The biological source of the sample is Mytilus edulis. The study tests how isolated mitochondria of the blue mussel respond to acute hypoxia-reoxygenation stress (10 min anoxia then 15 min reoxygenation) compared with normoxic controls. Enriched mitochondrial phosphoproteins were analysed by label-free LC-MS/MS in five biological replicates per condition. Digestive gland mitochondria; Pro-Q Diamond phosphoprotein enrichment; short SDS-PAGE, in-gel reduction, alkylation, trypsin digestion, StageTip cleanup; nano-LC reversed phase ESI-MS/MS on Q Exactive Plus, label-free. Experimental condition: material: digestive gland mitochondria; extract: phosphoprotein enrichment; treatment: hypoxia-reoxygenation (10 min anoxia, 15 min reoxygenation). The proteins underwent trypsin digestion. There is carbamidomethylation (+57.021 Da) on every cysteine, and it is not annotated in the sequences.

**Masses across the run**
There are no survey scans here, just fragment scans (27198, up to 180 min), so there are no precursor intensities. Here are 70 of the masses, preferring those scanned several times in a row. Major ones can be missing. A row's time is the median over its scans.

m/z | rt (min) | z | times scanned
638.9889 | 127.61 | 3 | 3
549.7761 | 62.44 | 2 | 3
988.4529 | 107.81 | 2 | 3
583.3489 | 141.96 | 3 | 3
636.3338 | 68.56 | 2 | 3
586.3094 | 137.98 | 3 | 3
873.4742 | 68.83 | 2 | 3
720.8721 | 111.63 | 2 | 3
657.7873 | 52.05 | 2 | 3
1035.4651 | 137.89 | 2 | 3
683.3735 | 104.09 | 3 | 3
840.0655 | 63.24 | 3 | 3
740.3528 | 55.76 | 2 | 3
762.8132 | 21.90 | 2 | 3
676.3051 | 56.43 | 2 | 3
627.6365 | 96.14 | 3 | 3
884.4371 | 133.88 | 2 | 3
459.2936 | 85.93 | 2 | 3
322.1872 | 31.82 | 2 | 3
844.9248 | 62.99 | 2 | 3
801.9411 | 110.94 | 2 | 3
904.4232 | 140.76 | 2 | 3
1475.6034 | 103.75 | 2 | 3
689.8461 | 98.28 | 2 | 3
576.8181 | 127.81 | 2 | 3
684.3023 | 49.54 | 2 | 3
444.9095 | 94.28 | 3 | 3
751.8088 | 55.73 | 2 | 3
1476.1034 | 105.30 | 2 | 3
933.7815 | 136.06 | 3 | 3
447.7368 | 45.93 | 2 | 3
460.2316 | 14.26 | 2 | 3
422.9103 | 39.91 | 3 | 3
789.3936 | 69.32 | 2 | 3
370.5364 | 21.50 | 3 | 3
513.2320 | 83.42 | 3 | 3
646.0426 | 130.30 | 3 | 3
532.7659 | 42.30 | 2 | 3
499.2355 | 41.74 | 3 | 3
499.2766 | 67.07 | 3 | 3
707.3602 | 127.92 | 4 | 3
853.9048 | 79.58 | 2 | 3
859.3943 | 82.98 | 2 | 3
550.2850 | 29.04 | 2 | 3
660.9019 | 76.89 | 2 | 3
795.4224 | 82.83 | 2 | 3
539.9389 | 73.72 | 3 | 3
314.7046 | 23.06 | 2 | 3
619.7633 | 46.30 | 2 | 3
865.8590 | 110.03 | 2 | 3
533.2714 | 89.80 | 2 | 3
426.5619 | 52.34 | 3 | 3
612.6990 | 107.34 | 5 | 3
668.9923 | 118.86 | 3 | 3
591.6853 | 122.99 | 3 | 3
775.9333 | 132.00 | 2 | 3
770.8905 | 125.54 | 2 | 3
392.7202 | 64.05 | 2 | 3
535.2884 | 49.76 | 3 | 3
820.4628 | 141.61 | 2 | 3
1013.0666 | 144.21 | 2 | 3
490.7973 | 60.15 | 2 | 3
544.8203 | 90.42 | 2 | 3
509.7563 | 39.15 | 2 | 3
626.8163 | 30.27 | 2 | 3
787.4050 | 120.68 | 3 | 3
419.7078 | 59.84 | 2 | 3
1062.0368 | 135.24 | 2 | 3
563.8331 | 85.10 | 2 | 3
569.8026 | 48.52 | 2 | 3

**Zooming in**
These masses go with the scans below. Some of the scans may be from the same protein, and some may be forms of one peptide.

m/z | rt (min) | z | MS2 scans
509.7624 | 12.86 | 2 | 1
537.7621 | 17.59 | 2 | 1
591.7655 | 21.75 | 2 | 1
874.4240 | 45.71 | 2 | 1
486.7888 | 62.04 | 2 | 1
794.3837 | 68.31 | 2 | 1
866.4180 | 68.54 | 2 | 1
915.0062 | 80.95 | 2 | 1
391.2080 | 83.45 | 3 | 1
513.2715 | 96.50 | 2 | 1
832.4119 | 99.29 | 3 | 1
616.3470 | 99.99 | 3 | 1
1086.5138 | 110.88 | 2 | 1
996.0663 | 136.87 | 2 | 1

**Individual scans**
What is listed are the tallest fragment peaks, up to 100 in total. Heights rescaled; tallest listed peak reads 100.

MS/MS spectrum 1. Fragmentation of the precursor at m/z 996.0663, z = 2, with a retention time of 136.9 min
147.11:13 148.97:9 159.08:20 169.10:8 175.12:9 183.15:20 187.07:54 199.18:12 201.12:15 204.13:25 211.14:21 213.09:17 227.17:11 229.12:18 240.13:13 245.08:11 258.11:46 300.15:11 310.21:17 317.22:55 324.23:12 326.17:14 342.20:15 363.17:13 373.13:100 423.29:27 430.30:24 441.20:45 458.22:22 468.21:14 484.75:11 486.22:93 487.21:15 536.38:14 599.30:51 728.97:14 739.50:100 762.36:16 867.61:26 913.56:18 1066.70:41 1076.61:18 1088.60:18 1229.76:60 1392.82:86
Rank 1: DAADLLYYAQKPLVIIGK (prob. 99%)
Source protein: 2-hydroxyacyl-CoA lyase 1 (MEDL_29154, A0A8S3S7V4)
Ions assigned: 147.11 [y(1)] | 204.13 [y(2)] | 317.22 [y(3)] | 430.30 [y(4)] | 739.50 [y(7)] | 867.61 [y(8)] | 1066.70 [y(10)] | 1229.76 [y(11)] | 1392.82 [y(12)] | 187.07 [b(2)] | 258.11 [b(3)] | 373.13 [b(4)] | 486.22 [b(5)] | 599.30 [b(6)] | 762.36 [b(7)] | 468.21 [b(5)-H2O] | 159.08 [a(2)] | 458.22 [a(5)] | 183.15 [internal PL-CO] | 199.18 [internal LL-CO] | 201.12 [internal DL-CO] | 211.14 [internal PL] | 227.17 [internal LL] | 229.12 [internal DL] | 300.15 [internal ADL] | 310.21 [internal PLV] | 342.20 [internal DLL] | 423.29 [internal PLVI] | 536.38 [internal PLVII]

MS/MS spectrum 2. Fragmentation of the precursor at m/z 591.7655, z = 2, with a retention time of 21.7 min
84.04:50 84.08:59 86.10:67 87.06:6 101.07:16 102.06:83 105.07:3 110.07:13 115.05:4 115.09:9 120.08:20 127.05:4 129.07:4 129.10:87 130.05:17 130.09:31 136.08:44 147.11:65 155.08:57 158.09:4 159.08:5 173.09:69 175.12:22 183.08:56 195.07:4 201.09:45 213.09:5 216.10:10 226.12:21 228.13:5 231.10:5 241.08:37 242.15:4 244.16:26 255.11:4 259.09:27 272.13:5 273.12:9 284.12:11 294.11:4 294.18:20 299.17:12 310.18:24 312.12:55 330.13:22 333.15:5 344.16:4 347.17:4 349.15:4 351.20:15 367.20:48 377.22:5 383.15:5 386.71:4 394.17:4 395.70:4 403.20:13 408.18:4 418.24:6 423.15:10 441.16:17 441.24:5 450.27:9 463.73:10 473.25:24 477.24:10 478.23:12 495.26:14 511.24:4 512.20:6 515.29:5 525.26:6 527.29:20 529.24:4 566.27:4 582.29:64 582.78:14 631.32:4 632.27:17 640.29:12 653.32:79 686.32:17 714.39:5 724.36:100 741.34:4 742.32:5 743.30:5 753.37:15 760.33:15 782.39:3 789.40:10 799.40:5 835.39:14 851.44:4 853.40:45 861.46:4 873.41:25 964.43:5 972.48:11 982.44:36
Rank 1: EAEEAASQGYK (prob. 99%)
Source protein: glutamate synthase (ferredoxin) (MEDL_12458, A0A8S3QPV7)
Ions assigned: 147.11 [y(1)] | 310.18 [y(2)] | 367.20 [y(3)] | 495.26 [y(4)] | 582.29 [y(5)] | 653.32 [y(6)] | 724.36 [y(7)] | 853.40 [y(8)] | 982.44 [y(9)] | 201.09 [b(2)] | 330.13 [b(3)] | 129.10 [y(1)-H2O] | 130.09 [y(1)-NH3] | 478.23 [y(4)-NH3] | 835.39 [y(8)-H2O] | 964.43 [y(9)-H2O] | 183.08 [b(2)-H2O] | 312.12 [b(3)-H2O] | 441.16 [b(4)-H2O] | 512.20 [b(5)-H2O] | 102.06 [a(1)] | 173.09 [a(2)] | 231.10 [internal EE-CO] | 241.08 [internal EE-H2O] | 255.11 [internal SQG-H2O] | 259.09 [internal EE] | 273.12 [internal SQG] | 344.16 [internal ASQG] | 349.15 [internal QGY] | 84.04 [imm. E-H2O] | 84.08 [imm. K-NH3] | 101.07 [imm. Q] | 136.08 [imm. Y]
Further peaks fit a co-eluting peptide: GTGNKNNIVIQNDNNR (3+, m/z 590.97): 159.08 [b(2)] | 175.12 [y(1)] | 216.10 [b(3)] | 403.20 [y(3)] | 632.27 [y(5)] | 686.32 [b(7)] | 760.33 [y(6)] | 972.48 [y(8)]

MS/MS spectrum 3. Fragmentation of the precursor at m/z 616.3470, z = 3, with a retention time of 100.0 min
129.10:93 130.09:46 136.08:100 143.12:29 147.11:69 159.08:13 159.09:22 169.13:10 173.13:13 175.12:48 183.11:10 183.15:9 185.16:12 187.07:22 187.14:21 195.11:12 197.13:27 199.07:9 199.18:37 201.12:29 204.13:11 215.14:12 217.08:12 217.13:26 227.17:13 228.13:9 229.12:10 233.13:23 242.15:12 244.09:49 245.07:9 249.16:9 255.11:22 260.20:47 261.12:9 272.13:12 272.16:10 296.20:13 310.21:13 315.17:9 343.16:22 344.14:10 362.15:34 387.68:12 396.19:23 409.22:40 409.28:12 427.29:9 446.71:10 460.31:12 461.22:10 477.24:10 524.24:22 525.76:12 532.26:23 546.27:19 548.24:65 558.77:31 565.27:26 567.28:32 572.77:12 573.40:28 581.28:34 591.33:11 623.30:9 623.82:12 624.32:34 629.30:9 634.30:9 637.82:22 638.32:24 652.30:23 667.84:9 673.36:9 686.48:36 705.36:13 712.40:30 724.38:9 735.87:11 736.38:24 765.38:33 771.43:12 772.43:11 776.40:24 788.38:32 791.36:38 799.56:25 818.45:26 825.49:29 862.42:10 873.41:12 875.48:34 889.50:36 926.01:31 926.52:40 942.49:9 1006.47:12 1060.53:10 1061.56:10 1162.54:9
Rank 1: DRFEKDEQLLITVIK (prob. 99%)
Source protein: Eukaryotic translation initiation factor 5A (MEDL_1677, A0A8S3PS95)
Ions assigned: 147.11 [y(1)] | 260.20 [y(2)] | 460.31 [y(4)] | 573.40 [y(5)] | 686.48 [y(6)] | 799.56 [y(7)] | 272.13 [b(2)] | 548.24 [b(4)] | 791.36 [b(6)] | 396.19 [b(6)++] | 581.28 [b(9)++] | 637.82 [b(10)++] | 129.10 [y(1)-H2O] | 130.09 [y(1)-NH3] | 255.11 [b(2)-NH3] | 572.77 [b(9)-NH3++] | 629.30 [b(10)-NH3++] | 736.38 [b(12)-NH3++] | 427.29 [internal LITV] | 638.32 [b(10)++ isotope]

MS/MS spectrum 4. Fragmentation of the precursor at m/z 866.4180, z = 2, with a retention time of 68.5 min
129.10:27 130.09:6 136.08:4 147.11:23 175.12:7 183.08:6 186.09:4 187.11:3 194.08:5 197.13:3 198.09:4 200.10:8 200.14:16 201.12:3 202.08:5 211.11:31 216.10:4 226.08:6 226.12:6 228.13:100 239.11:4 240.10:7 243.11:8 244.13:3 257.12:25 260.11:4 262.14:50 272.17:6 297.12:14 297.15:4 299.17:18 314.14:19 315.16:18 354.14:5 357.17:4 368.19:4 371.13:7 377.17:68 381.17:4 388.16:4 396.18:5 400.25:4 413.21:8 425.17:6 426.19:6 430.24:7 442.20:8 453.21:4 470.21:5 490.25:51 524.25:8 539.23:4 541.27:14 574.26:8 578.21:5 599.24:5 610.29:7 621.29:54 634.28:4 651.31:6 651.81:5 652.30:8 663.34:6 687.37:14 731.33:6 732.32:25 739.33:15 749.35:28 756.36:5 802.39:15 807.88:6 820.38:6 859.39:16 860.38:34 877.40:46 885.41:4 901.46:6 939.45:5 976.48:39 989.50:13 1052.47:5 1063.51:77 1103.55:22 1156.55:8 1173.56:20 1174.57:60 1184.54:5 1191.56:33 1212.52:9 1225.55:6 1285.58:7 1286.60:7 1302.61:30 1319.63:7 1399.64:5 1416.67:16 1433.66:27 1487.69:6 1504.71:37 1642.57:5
Rank 1: VQANQQSVQQMIDDK (prob. 99%)
Source protein: 2-hydroxyacyl-CoA lyase 1 (MEDL_29154, A0A8S3S7V4)
Ions assigned: 147.11 [y(1)] | 262.14 [y(2)] | 377.17 [y(3)] | 490.25 [y(4)] | 621.29 [y(5)] | 749.35 [y(6)] | 877.40 [y(7)] | 976.48 [y(8)] | 1063.51 [y(9)] | 1191.56 [y(10)] | 1319.63 [y(11)] | 1433.66 [y(12)] | 1504.71 [y(13)] | 228.13 [b(2)] | 299.17 [b(3)] | 413.21 [b(4)] | 541.27 [b(5)] | 756.36 [b(7)] | 129.10 [y(1)-H2O] | 130.09 [y(1)-NH3] | 244.13 [y(2)-H2O] | 731.33 [y(6)-H2O] | 732.32 [y(6)-NH3] | 859.39 [y(7)-H2O] | 860.38 [y(7)-NH3] | 1173.56 [y(10)-H2O] | 1302.61 [y(11)-NH3] | 651.81 [y(11)-NH3++] | 1487.69 [y(13)-NH3] | 807.88 [y(14)-H2O++] | 211.11 [b(2)-NH3] | 396.18 [b(4)-NH3] | 524.25 [b(5)-NH3] | 651.31 [b(6)-H2O] | 652.30 [b(6)-NH3] | 739.33 [b(7)-NH3] | 1225.55 [b(11)-NH3] | 200.14 [a(2)] | 186.09 [internal AN] | 187.11 [internal SV] | 198.09 [internal QS-H2O] | 200.10 [internal QA] | 216.10 [internal QS] | 243.11 [internal NQ] | 257.12 [internal QQ] | 260.11 [internal QM] | 314.14 [internal QAN] | 315.16 [internal QSV] | 388.16 [internal QQM] | 442.20 [internal QANQ]

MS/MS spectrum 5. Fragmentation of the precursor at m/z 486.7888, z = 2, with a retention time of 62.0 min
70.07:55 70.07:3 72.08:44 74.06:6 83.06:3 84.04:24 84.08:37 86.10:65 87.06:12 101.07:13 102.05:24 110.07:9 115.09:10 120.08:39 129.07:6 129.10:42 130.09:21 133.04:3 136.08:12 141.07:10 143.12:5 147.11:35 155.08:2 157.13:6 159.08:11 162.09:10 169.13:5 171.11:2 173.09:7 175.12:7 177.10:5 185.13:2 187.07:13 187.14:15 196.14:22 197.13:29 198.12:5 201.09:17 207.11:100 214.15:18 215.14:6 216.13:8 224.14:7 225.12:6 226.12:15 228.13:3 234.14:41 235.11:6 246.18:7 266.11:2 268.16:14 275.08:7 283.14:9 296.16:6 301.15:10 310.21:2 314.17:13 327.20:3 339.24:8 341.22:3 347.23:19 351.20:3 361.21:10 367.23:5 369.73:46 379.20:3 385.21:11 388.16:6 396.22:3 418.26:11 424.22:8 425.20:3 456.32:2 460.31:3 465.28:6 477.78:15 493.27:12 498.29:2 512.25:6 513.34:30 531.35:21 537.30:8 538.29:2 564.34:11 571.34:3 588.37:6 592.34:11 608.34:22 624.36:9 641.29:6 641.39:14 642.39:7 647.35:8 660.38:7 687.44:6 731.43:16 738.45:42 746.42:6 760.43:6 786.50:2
Rank 1: GEVVQILSK (prob. 98%)
Source protein: SH3 domain-containing protein (MEDL_41849, A0A8S3TC20)
Ions assigned: 147.11 [y(1)] | 234.14 [y(2)] | 347.23 [y(3)] | 460.31 [y(4)] | 588.37 [y(5)] | 687.44 [y(6)] | 786.50 [y(7)] | 187.07 [b(2)] | 385.21 [b(4)] | 129.10 [y(1)-H2O] | 130.09 [y(1)-NH3] | 216.13 [y(2)-H2O] | 571.34 [y(5)-NH3] | 608.34 [b(6)-H2O] | 159.08 [a(2)] | 477.78 [precursor-H2O++] | 327.20 [internal VVQ] | 341.22 [internal VQI] | 72.08 [imm. V] | 84.04 [imm. E-H2O] | 84.08 [imm. K-NH3] | 86.10 [imm. L/I] | 101.07 [imm. Q] | 102.05 [imm. E]
Further peaks fit a co-eluting peptide: QLAELAISK (2+, m/z 486.79): 418.26 [y(4)] | 531.35 [y(5)] | 660.38 [y(6)] | 731.43 [y(7)]

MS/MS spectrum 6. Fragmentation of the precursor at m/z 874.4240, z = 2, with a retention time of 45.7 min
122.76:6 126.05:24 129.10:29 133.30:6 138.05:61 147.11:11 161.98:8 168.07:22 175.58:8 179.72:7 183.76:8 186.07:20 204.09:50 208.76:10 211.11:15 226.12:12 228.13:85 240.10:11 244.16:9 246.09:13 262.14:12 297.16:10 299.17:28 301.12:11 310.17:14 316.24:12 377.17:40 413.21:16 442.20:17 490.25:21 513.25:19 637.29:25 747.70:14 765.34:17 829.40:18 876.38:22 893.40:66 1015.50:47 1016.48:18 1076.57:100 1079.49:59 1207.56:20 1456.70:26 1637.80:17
Relative to scan 4, this peptide measures about 16.01 Da heavier. Recurring here: that scan's b(2), b(3), b(4), y(1), y(2), y(3) and y(4). Moved by the same mass: scan 4's y(5) to 637.29, y(6) to 765.34, y(7) to 893.40, y(10) to 1207.56.
Rank 1: VQANQQSVQQM[+15.9949]IDDK (prob. 90%)
Source protein: 2-hydroxyacyl-CoA lyase 1 (MEDL_29154, A0A8S3S7V4)
Ions assigned: 147.11 [y(1)] | 262.14 [y(2)] | 377.17 [y(3)] | 490.25 [y(4)] | 637.29 [y(5)] | 765.34 [y(6)] | 893.40 [y(7)] | 1079.49 [y(9)] | 1207.56 [y(10)] | 228.13 [b(2)] | 299.17 [b(3)] | 413.21 [b(4)] | 129.10 [y(1)-H2O] | 829.40 [y(7)-CH4SO] | 876.38 [y(7)-NH3] | 1015.50 [y(9)-CH4SO] | 1456.70 [y(13)-CH4SO] | 211.11 [b(2)-NH3] | 442.20 [internal QANQ]

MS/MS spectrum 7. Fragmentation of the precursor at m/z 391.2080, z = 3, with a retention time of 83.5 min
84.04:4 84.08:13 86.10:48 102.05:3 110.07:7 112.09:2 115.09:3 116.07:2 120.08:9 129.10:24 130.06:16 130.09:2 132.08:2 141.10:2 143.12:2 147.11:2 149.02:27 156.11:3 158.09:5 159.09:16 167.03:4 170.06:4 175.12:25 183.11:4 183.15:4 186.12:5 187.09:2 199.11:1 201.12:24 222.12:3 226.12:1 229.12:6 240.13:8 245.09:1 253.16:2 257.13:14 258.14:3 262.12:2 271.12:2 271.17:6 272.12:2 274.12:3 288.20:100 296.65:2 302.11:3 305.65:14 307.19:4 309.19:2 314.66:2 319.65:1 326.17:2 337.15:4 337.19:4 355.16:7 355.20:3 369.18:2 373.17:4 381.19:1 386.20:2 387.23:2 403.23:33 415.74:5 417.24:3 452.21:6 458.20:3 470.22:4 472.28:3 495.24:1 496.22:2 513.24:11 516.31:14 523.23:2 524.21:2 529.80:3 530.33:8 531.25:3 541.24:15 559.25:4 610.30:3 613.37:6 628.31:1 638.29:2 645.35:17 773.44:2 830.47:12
Rank 1: EKDWPLDIR (prob. 99%)
Source protein: Aconitate hydratase, mitochondrial (MEDL_32490, A0A8S3SJQ9)
Ions assigned: 175.12 [y(1)] | 288.20 [y(2)] | 403.23 [y(3)] | 516.31 [y(4)] | 613.37 [y(5)] | 307.19 [y(5)++] | 258.14 [b(2)] | 373.17 [b(3)] | 559.25 [b(4)] | 158.09 [y(1)-NH3] | 271.17 [y(2)-NH3] | 386.20 [y(3)-NH3] | 240.13 [b(2)-H2O] | 355.16 [b(3)-H2O] | 541.24 [b(4)-H2O] | 271.12 [b(4)-H2O++] | 638.29 [b(5)-H2O] | 319.65 [b(5)-H2O++] | 102.05 [a(1)] | 531.25 [a(4)] | 201.12 [internal LD-CO] | 229.12 [internal LD] | 274.12 [internal DW-CO] | 302.11 [internal DW] | 326.17 [internal PLD] | 84.04 [imm. E-H2O] | 84.08 [imm. K-NH3] | 86.10 [imm. L/I] | 112.09 [imm. R-NH3] | 159.09 [imm. W]

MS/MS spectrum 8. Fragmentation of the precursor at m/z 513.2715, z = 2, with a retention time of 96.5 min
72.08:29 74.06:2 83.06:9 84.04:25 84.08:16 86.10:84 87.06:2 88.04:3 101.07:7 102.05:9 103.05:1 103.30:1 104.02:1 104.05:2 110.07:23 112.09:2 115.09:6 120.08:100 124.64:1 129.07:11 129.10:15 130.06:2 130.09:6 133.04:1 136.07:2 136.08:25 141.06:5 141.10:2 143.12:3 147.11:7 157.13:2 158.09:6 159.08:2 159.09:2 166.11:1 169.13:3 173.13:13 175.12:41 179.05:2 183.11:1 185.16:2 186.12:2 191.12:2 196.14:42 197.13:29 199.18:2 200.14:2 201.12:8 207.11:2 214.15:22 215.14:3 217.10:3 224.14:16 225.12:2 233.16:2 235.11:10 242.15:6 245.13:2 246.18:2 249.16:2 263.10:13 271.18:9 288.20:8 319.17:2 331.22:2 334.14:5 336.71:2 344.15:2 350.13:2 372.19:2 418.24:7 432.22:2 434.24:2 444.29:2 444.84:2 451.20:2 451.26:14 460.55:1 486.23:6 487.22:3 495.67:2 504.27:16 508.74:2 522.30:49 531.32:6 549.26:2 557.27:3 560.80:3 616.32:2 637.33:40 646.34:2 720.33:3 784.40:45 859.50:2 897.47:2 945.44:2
Rank 1: QLFDAYLR (prob. 99%)
Source protein: ABCB8 (MEDL_47191, A0A8S3TLP8)
Ions assigned: 175.12 [y(1)] | 288.20 [y(2)] | 451.26 [y(3)] | 522.30 [y(4)] | 637.33 [y(5)] | 784.40 [y(6)] | 897.47 [y(7)] | 242.15 [b(2)] | 158.09 [y(1)-NH3] | 271.18 [y(2)-NH3] | 434.24 [y(3)-NH3] | 224.14 [b(2)-H2O] | 225.12 [b(2)-NH3] | 372.19 [b(3)-NH3] | 486.23 [b(4)-H2O] | 487.22 [b(4)-NH3] | 557.27 [b(5)-H2O] | 720.33 [b(6)-H2O] | 101.07 [a(1)] | 214.15 [a(2)] | 504.27 [precursor-H2O++] | 207.11 [internal AY-CO] | 235.11 [internal AY] | 263.10 [internal FD] | 334.14 [internal FDA] | 350.13 [internal DAY] | 84.04 [imm. Q-NH3] | 86.10 [imm. L/I] | 88.04 [imm. D] | 112.09 [imm. R-NH3] | 120.08 [imm. F] | 136.08 [imm. Y]

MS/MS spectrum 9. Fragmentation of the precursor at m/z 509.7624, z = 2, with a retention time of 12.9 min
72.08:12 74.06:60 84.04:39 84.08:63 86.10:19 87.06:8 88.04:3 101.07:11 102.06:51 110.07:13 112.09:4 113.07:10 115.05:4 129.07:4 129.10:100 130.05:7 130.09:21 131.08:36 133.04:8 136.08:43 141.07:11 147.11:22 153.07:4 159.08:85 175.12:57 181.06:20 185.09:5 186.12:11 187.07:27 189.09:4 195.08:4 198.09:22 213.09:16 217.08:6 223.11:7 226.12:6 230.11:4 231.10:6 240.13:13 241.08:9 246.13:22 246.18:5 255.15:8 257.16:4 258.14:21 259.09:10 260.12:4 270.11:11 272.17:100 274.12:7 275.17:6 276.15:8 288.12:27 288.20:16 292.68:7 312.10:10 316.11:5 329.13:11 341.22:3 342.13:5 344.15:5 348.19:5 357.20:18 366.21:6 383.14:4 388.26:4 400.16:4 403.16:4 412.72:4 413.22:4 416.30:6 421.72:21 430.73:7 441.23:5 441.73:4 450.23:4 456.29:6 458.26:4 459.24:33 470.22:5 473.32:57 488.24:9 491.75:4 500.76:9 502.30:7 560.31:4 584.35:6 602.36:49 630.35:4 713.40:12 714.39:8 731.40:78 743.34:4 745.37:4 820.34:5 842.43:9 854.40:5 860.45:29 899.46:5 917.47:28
Rank 1: TGETQNLQK (prob. 99%)
Source protein: SH3 domain-containing protein (MEDL_41849, A0A8S3TC20)
Ions assigned: 147.11 [y(1)] | 275.17 [y(2)] | 388.26 [y(3)] | 502.30 [y(4)] | 630.35 [y(5)] | 731.40 [y(6)] | 366.21 [y(6)++] | 860.45 [y(7)] | 430.73 [y(7)++] | 917.47 [y(8)] | 459.24 [y(8)++] | 159.08 [b(2)] | 288.12 [b(3)] | 129.10 [y(1)-H2O] | 130.09 [y(1)-NH3] | 257.16 [y(2)-H2O] | 258.14 [y(2)-NH3] | 713.40 [y(6)-H2O] | 357.20 [y(6)-H2O++] | 842.43 [y(7)-H2O] | 421.72 [y(7)-H2O++] | 899.46 [y(8)-H2O] | 450.23 [y(8)-H2O++] | 141.07 [b(2)-H2O] | 270.11 [b(3)-H2O] | 854.40 [b(8)-H2O] | 74.06 [a(1)] | 131.08 [a(2)] | 260.12 [a(3)] | 500.76 [precursor-H2O++] | 344.15 [internal TQN] | 84.04 [imm. E-H2O] | 84.08 [imm. K-NH3] | 86.10 [imm. L/I] | 87.06 [imm. N] | 101.07 [imm. Q] | 102.06 [imm. E]

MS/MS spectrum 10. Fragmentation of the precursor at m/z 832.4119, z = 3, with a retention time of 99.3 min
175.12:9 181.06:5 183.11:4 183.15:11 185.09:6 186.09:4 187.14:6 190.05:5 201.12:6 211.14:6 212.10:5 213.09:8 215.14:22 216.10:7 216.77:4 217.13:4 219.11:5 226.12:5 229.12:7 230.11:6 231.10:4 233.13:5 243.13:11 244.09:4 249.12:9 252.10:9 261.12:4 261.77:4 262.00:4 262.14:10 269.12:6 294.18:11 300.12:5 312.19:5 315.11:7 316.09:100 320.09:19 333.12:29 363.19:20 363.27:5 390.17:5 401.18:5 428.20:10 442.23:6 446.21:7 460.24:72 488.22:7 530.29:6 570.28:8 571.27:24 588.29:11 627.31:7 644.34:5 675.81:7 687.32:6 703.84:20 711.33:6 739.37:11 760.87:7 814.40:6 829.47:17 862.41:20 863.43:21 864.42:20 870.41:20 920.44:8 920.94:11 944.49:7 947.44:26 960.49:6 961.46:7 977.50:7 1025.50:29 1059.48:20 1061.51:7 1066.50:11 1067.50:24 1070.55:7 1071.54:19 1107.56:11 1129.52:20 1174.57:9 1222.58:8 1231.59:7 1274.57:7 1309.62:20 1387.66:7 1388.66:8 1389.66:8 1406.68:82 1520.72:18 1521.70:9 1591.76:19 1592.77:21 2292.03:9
Rank 1: QGM[+15.9949]LPLTFANPSDYDKIQPTDK (prob. 99%)
Source protein: Aconitate hydratase, mitochondrial (MEDL_32490, A0A8S3SJQ9)
Ions assigned: 262.14 [y(2)] | 363.19 [y(3)] | 460.24 [y(4)] | 588.29 [y(5)] | 829.47 [y(7)] | 944.49 [y(8)] | 1107.56 [y(9)] | 1222.58 [y(10)] | 1309.62 [y(11)] | 1406.68 [y(12)] | 703.84 [y(12)++] | 1520.72 [y(13)] | 760.87 [y(13)++] | 1591.76 [y(14)] | 920.44 [y(16)++] | 1025.50 [y(18)++] | 186.09 [b(2)] | 333.12 [b(3)] | 446.21 [b(4)] | 1388.66 [b(13)] | 442.23 [y(4)-H2O] | 570.28 [y(5)-H2O] | 571.27 [y(5)-NH3] | 1389.66 [y(12)-NH3] | 269.12 [b(3)-CH4SO] | 315.11 [b(3)-H2O] | 316.09 [b(3)-NH3] | 428.20 [b(4)-H2O] | 739.37 [b(7)-H2O] | 183.15 [internal LP-CO] | 185.09 [internal PS] | 187.14 [internal LT-CO] | 211.14 [internal LP] | 212.10 [internal NP] | 215.14 [internal LT] | 219.11 [internal FA] | 226.12 [internal QP] | 249.12 [internal TF] | 294.18 [internal PLT-H2O] | 300.12 [internal PSD] | 312.19 [internal PLT] | 530.29 [internal PLTFA] | 644.34 [internal PLTFAN] | 920.94 [y(16)++ isotope] | 1592.77 [y(14) isotope]

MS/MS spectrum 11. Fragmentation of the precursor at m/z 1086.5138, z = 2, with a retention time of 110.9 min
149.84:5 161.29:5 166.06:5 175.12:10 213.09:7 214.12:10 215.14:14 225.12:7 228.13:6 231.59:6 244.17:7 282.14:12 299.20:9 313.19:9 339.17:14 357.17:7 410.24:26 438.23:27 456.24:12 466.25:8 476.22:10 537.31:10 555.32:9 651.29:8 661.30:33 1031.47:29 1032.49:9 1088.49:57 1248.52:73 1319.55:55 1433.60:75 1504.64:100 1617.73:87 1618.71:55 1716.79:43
Rank 1: EIGGVVLANACGPCIGQWDR (prob. 99%)
Source protein: Aconitate hydratase, mitochondrial (MEDL_32490, A0A8S3SJQ9)
Ions assigned: 175.12 [y(1)] | 476.22 [y(3)] | 661.30 [y(5)] | 1031.47 [y(8)] | 1088.49 [y(9)] | 1248.52 [y(10)] | 1319.55 [y(11)] | 1433.60 [y(12)] | 1504.64 [y(13)] | 1617.73 [y(14)] | 1716.79 [y(15)] | 357.17 [b(4)] | 456.24 [b(5)] | 555.32 [b(6)] | 651.29 [y(11)-H2O++] | 225.12 [b(2)-H2O] | 282.14 [b(3)-H2O] | 339.17 [b(4)-H2O] | 438.23 [b(5)-H2O] | 537.31 [b(6)-H2O] | 215.14 [a(2)] | 214.12 [internal GGV] | 228.13 [internal IGG] | 313.19 [internal GGVV]

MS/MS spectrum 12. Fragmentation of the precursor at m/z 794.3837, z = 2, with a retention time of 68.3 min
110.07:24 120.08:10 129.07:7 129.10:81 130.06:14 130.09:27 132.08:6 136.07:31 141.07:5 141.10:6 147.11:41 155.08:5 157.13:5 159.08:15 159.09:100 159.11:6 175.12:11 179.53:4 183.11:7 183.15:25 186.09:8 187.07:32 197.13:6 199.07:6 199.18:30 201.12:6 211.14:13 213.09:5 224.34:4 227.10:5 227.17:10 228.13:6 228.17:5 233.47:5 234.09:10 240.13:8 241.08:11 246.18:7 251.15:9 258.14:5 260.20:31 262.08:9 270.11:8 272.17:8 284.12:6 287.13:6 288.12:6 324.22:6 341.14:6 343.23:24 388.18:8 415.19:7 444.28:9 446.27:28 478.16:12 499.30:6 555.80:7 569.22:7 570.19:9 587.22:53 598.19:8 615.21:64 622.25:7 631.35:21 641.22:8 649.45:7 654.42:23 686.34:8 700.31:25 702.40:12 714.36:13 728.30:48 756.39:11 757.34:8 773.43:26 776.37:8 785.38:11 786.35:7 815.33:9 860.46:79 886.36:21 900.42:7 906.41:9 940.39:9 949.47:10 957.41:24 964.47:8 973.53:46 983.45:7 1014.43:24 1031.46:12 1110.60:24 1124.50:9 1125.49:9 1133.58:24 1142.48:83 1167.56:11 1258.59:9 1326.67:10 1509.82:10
Rank 1: CTTDHISAAGQWLK (prob. 99%)
Source protein: Aconitate hydratase, mitochondrial (MEDL_32490, A0A8S3SJQ9)
Ions assigned: 147.11 [y(1)] | 260.20 [y(2)] | 446.27 [y(3)] | 631.35 [y(5)] | 702.40 [y(6)] | 773.43 [y(7)] | 860.46 [y(8)] | 973.53 [y(9)] | 1110.60 [y(10)] | 555.80 [y(10)++] | 1326.67 [y(12)] | 714.36 [y(13)++] | 262.08 [b(2)] | 478.16 [b(4)] | 615.21 [b(5)] | 728.30 [b(6)] | 815.33 [b(7)] | 886.36 [b(8)] | 957.41 [b(9)] | 1014.43 [b(10)] | 1142.48 [b(11)] | 129.10 [y(1)-H2O] | 130.09 [y(1)-NH3] | 756.39 [y(7)-NH3] | 234.09 [a(2)] | 587.22 [a(5)] | 700.31 [a(6)] | 785.38 [precursor-H2O++] | 129.07 [internal AG] | 141.07 [internal SA-H2O] | 159.08 [internal SA] | 183.11 [internal IS-H2O] | 186.09 [internal GQ] | 201.12 [internal IS] | 251.15 [internal HI] | 287.13 [internal SAAG] | 110.07 [imm. H] | 159.09 [imm. W]

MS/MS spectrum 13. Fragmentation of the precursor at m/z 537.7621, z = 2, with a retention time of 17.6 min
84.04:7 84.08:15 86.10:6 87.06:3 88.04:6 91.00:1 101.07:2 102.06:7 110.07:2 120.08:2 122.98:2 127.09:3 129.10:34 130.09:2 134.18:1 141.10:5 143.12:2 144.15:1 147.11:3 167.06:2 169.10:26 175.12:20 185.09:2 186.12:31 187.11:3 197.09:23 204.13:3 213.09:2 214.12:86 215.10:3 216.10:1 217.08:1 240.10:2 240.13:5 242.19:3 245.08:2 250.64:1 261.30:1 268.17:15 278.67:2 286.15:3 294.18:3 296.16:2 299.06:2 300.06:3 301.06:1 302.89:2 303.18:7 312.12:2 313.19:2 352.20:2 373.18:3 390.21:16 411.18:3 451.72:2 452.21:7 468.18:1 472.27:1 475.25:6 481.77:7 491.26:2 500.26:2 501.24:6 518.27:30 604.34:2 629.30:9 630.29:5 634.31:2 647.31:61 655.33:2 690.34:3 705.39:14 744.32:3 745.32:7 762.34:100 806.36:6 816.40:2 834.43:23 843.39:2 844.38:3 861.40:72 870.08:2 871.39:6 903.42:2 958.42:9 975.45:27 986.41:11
Rank 1: VNVDEQSQR (prob. 99%)
Source protein: Aconitate hydratase, mitochondrial (MEDL_32490, A0A8S3SJQ9)
Ions assigned: 175.12 [y(1)] | 303.18 [y(2)] | 390.21 [y(3)] | 518.27 [y(4)] | 647.31 [y(5)] | 762.34 [y(6)] | 861.40 [y(7)] | 975.45 [y(8)] | 214.12 [b(2)] | 313.19 [b(3)] | 286.15 [y(2)-NH3] | 373.18 [y(3)-NH3] | 500.26 [y(4)-H2O] | 501.24 [y(4)-NH3] | 250.64 [y(4)-H2O++] | 629.30 [y(5)-H2O] | 630.29 [y(5)-NH3] | 744.32 [y(6)-H2O] | 745.32 [y(6)-NH3] | 843.39 [y(7)-H2O] | 844.38 [y(7)-NH3] | 958.42 [y(8)-NH3] | 197.09 [b(2)-NH3] | 296.16 [b(3)-NH3] | 411.18 [b(4)-NH3] | 186.12 [a(2)] | 187.11 [internal VD-CO] | 215.10 [internal VD] | 216.10 [internal QS] | 217.08 [internal DE-CO] | 245.08 [internal DE] | 84.04 [imm. E-H2O] | 87.06 [imm. N] | 88.04 [imm. D] | 101.07 [imm. Q] | 102.06 [imm. E]

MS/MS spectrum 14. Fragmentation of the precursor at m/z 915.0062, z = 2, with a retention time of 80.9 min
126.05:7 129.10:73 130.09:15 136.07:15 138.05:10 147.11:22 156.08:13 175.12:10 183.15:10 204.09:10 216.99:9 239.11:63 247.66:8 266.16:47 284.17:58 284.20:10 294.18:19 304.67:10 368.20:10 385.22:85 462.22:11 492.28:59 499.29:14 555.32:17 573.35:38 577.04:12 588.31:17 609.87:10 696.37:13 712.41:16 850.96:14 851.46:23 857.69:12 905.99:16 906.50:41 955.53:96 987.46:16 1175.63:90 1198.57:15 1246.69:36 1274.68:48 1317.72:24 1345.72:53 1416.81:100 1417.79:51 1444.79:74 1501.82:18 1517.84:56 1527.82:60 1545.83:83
Rank 1: GLVFRPIGDYGVAVTHK (prob. 99%)
Source protein: Uncharacterized protein (MEDL_20850, A0A8S3RHM0)
Ions assigned: 147.11 [y(1)] | 284.17 [y(2)] | 385.22 [y(3)] | 555.32 [y(5)] | 573.35 [b(5)] | 955.53 [b(9)] | 1175.63 [b(11)] | 588.31 [b(11)++] | 1274.68 [b(12)] | 1345.72 [b(13)] | 1444.79 [b(14)] | 1545.83 [b(15)] | 129.10 [y(1)-H2O] | 130.09 [y(1)-NH3] | 266.16 [y(2)-H2O] | 368.20 [y(3)-NH3] | 1527.82 [b(15)-H2O] | 1246.69 [a(12)] | 1317.72 [a(13)] | 1517.84 [a(15)] | 905.99 [precursor-H2O++] | 906.50 [precursor-NH3++] | 239.11 [internal TH] | 136.07 [imm. Y]

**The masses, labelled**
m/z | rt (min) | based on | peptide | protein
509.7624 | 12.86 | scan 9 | TGETQNLQK | SH3 domain-containing protein (A0A8S3TC20)
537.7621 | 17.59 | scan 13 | VNVDEQSQR | Aconitate hydratase, mitochondrial (A0A8S3SJQ9)
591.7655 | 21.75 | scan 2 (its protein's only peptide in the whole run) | EAEEAASQGYK | glutamate synthase (ferredoxin) (A0A8S3QPV7) (rests on one peptide)
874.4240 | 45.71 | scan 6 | VQANQQSVQQM[+15.9949]IDDK | 2-hydroxyacyl-CoA lyase 1 (A0A8S3S7V4)
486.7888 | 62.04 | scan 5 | GEVVQILSK | SH3 domain-containing protein (A0A8S3TC20)
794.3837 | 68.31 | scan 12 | CTTDHISAAGQWLK | Aconitate hydratase, mitochondrial (A0A8S3SJQ9)
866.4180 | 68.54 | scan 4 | VQANQQSVQQMIDDK | 2-hydroxyacyl-CoA lyase 1 (A0A8S3S7V4)
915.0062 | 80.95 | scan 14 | GLVFRPIGDYGVAVTHK | Uncharacterized protein (A0A8S3RHM0)
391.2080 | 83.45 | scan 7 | EKDWPLDIR | Aconitate hydratase, mitochondrial (A0A8S3SJQ9)
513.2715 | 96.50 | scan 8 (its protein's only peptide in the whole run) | QLFDAYLR | ABCB8 (A0A8S3TLP8) (rests on one peptide)
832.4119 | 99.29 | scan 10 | QGM[+15.9949]LPLTFANPSDYDKIQPTDK | Aconitate hydratase, mitochondrial (A0A8S3SJQ9)
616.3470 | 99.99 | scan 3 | DRFEKDEQLLITVIK | Eukaryotic translation initiation factor 5A (A0A8S3PS95)
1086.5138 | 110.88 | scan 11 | EIGGVVLANACGPCIGQWDR | Aconitate hydratase, mitochondrial (A0A8S3SJQ9)
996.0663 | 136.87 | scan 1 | DAADLLYYAQKPLVIIGK | 2-hydroxyacyl-CoA lyase 1 (A0A8S3S7V4)

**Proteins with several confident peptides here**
- Scans 1, 4 and 6: 2 peptides of 2-hydroxyacyl-CoA lyase 1 (MEDL_29154, A0A8S3S7V4). These scans cover residues 199-216 and 353-367 of its 573 residues.
- Scans 5 and 9: 2 peptides of SH3 domain-containing protein (MEDL_41849, A0A8S3TC20). These scans cover residues 67-75 and 614-622 of its 701 residues.
- Scans 7, 10, 11, 12 and 13: 5 peptides of Aconitate hydratase, mitochondrial (MEDL_32490, A0A8S3SJQ9). These scans cover residues 297-305, 365-384, 483-491, 519-532 and 629-650 of its 707 residues.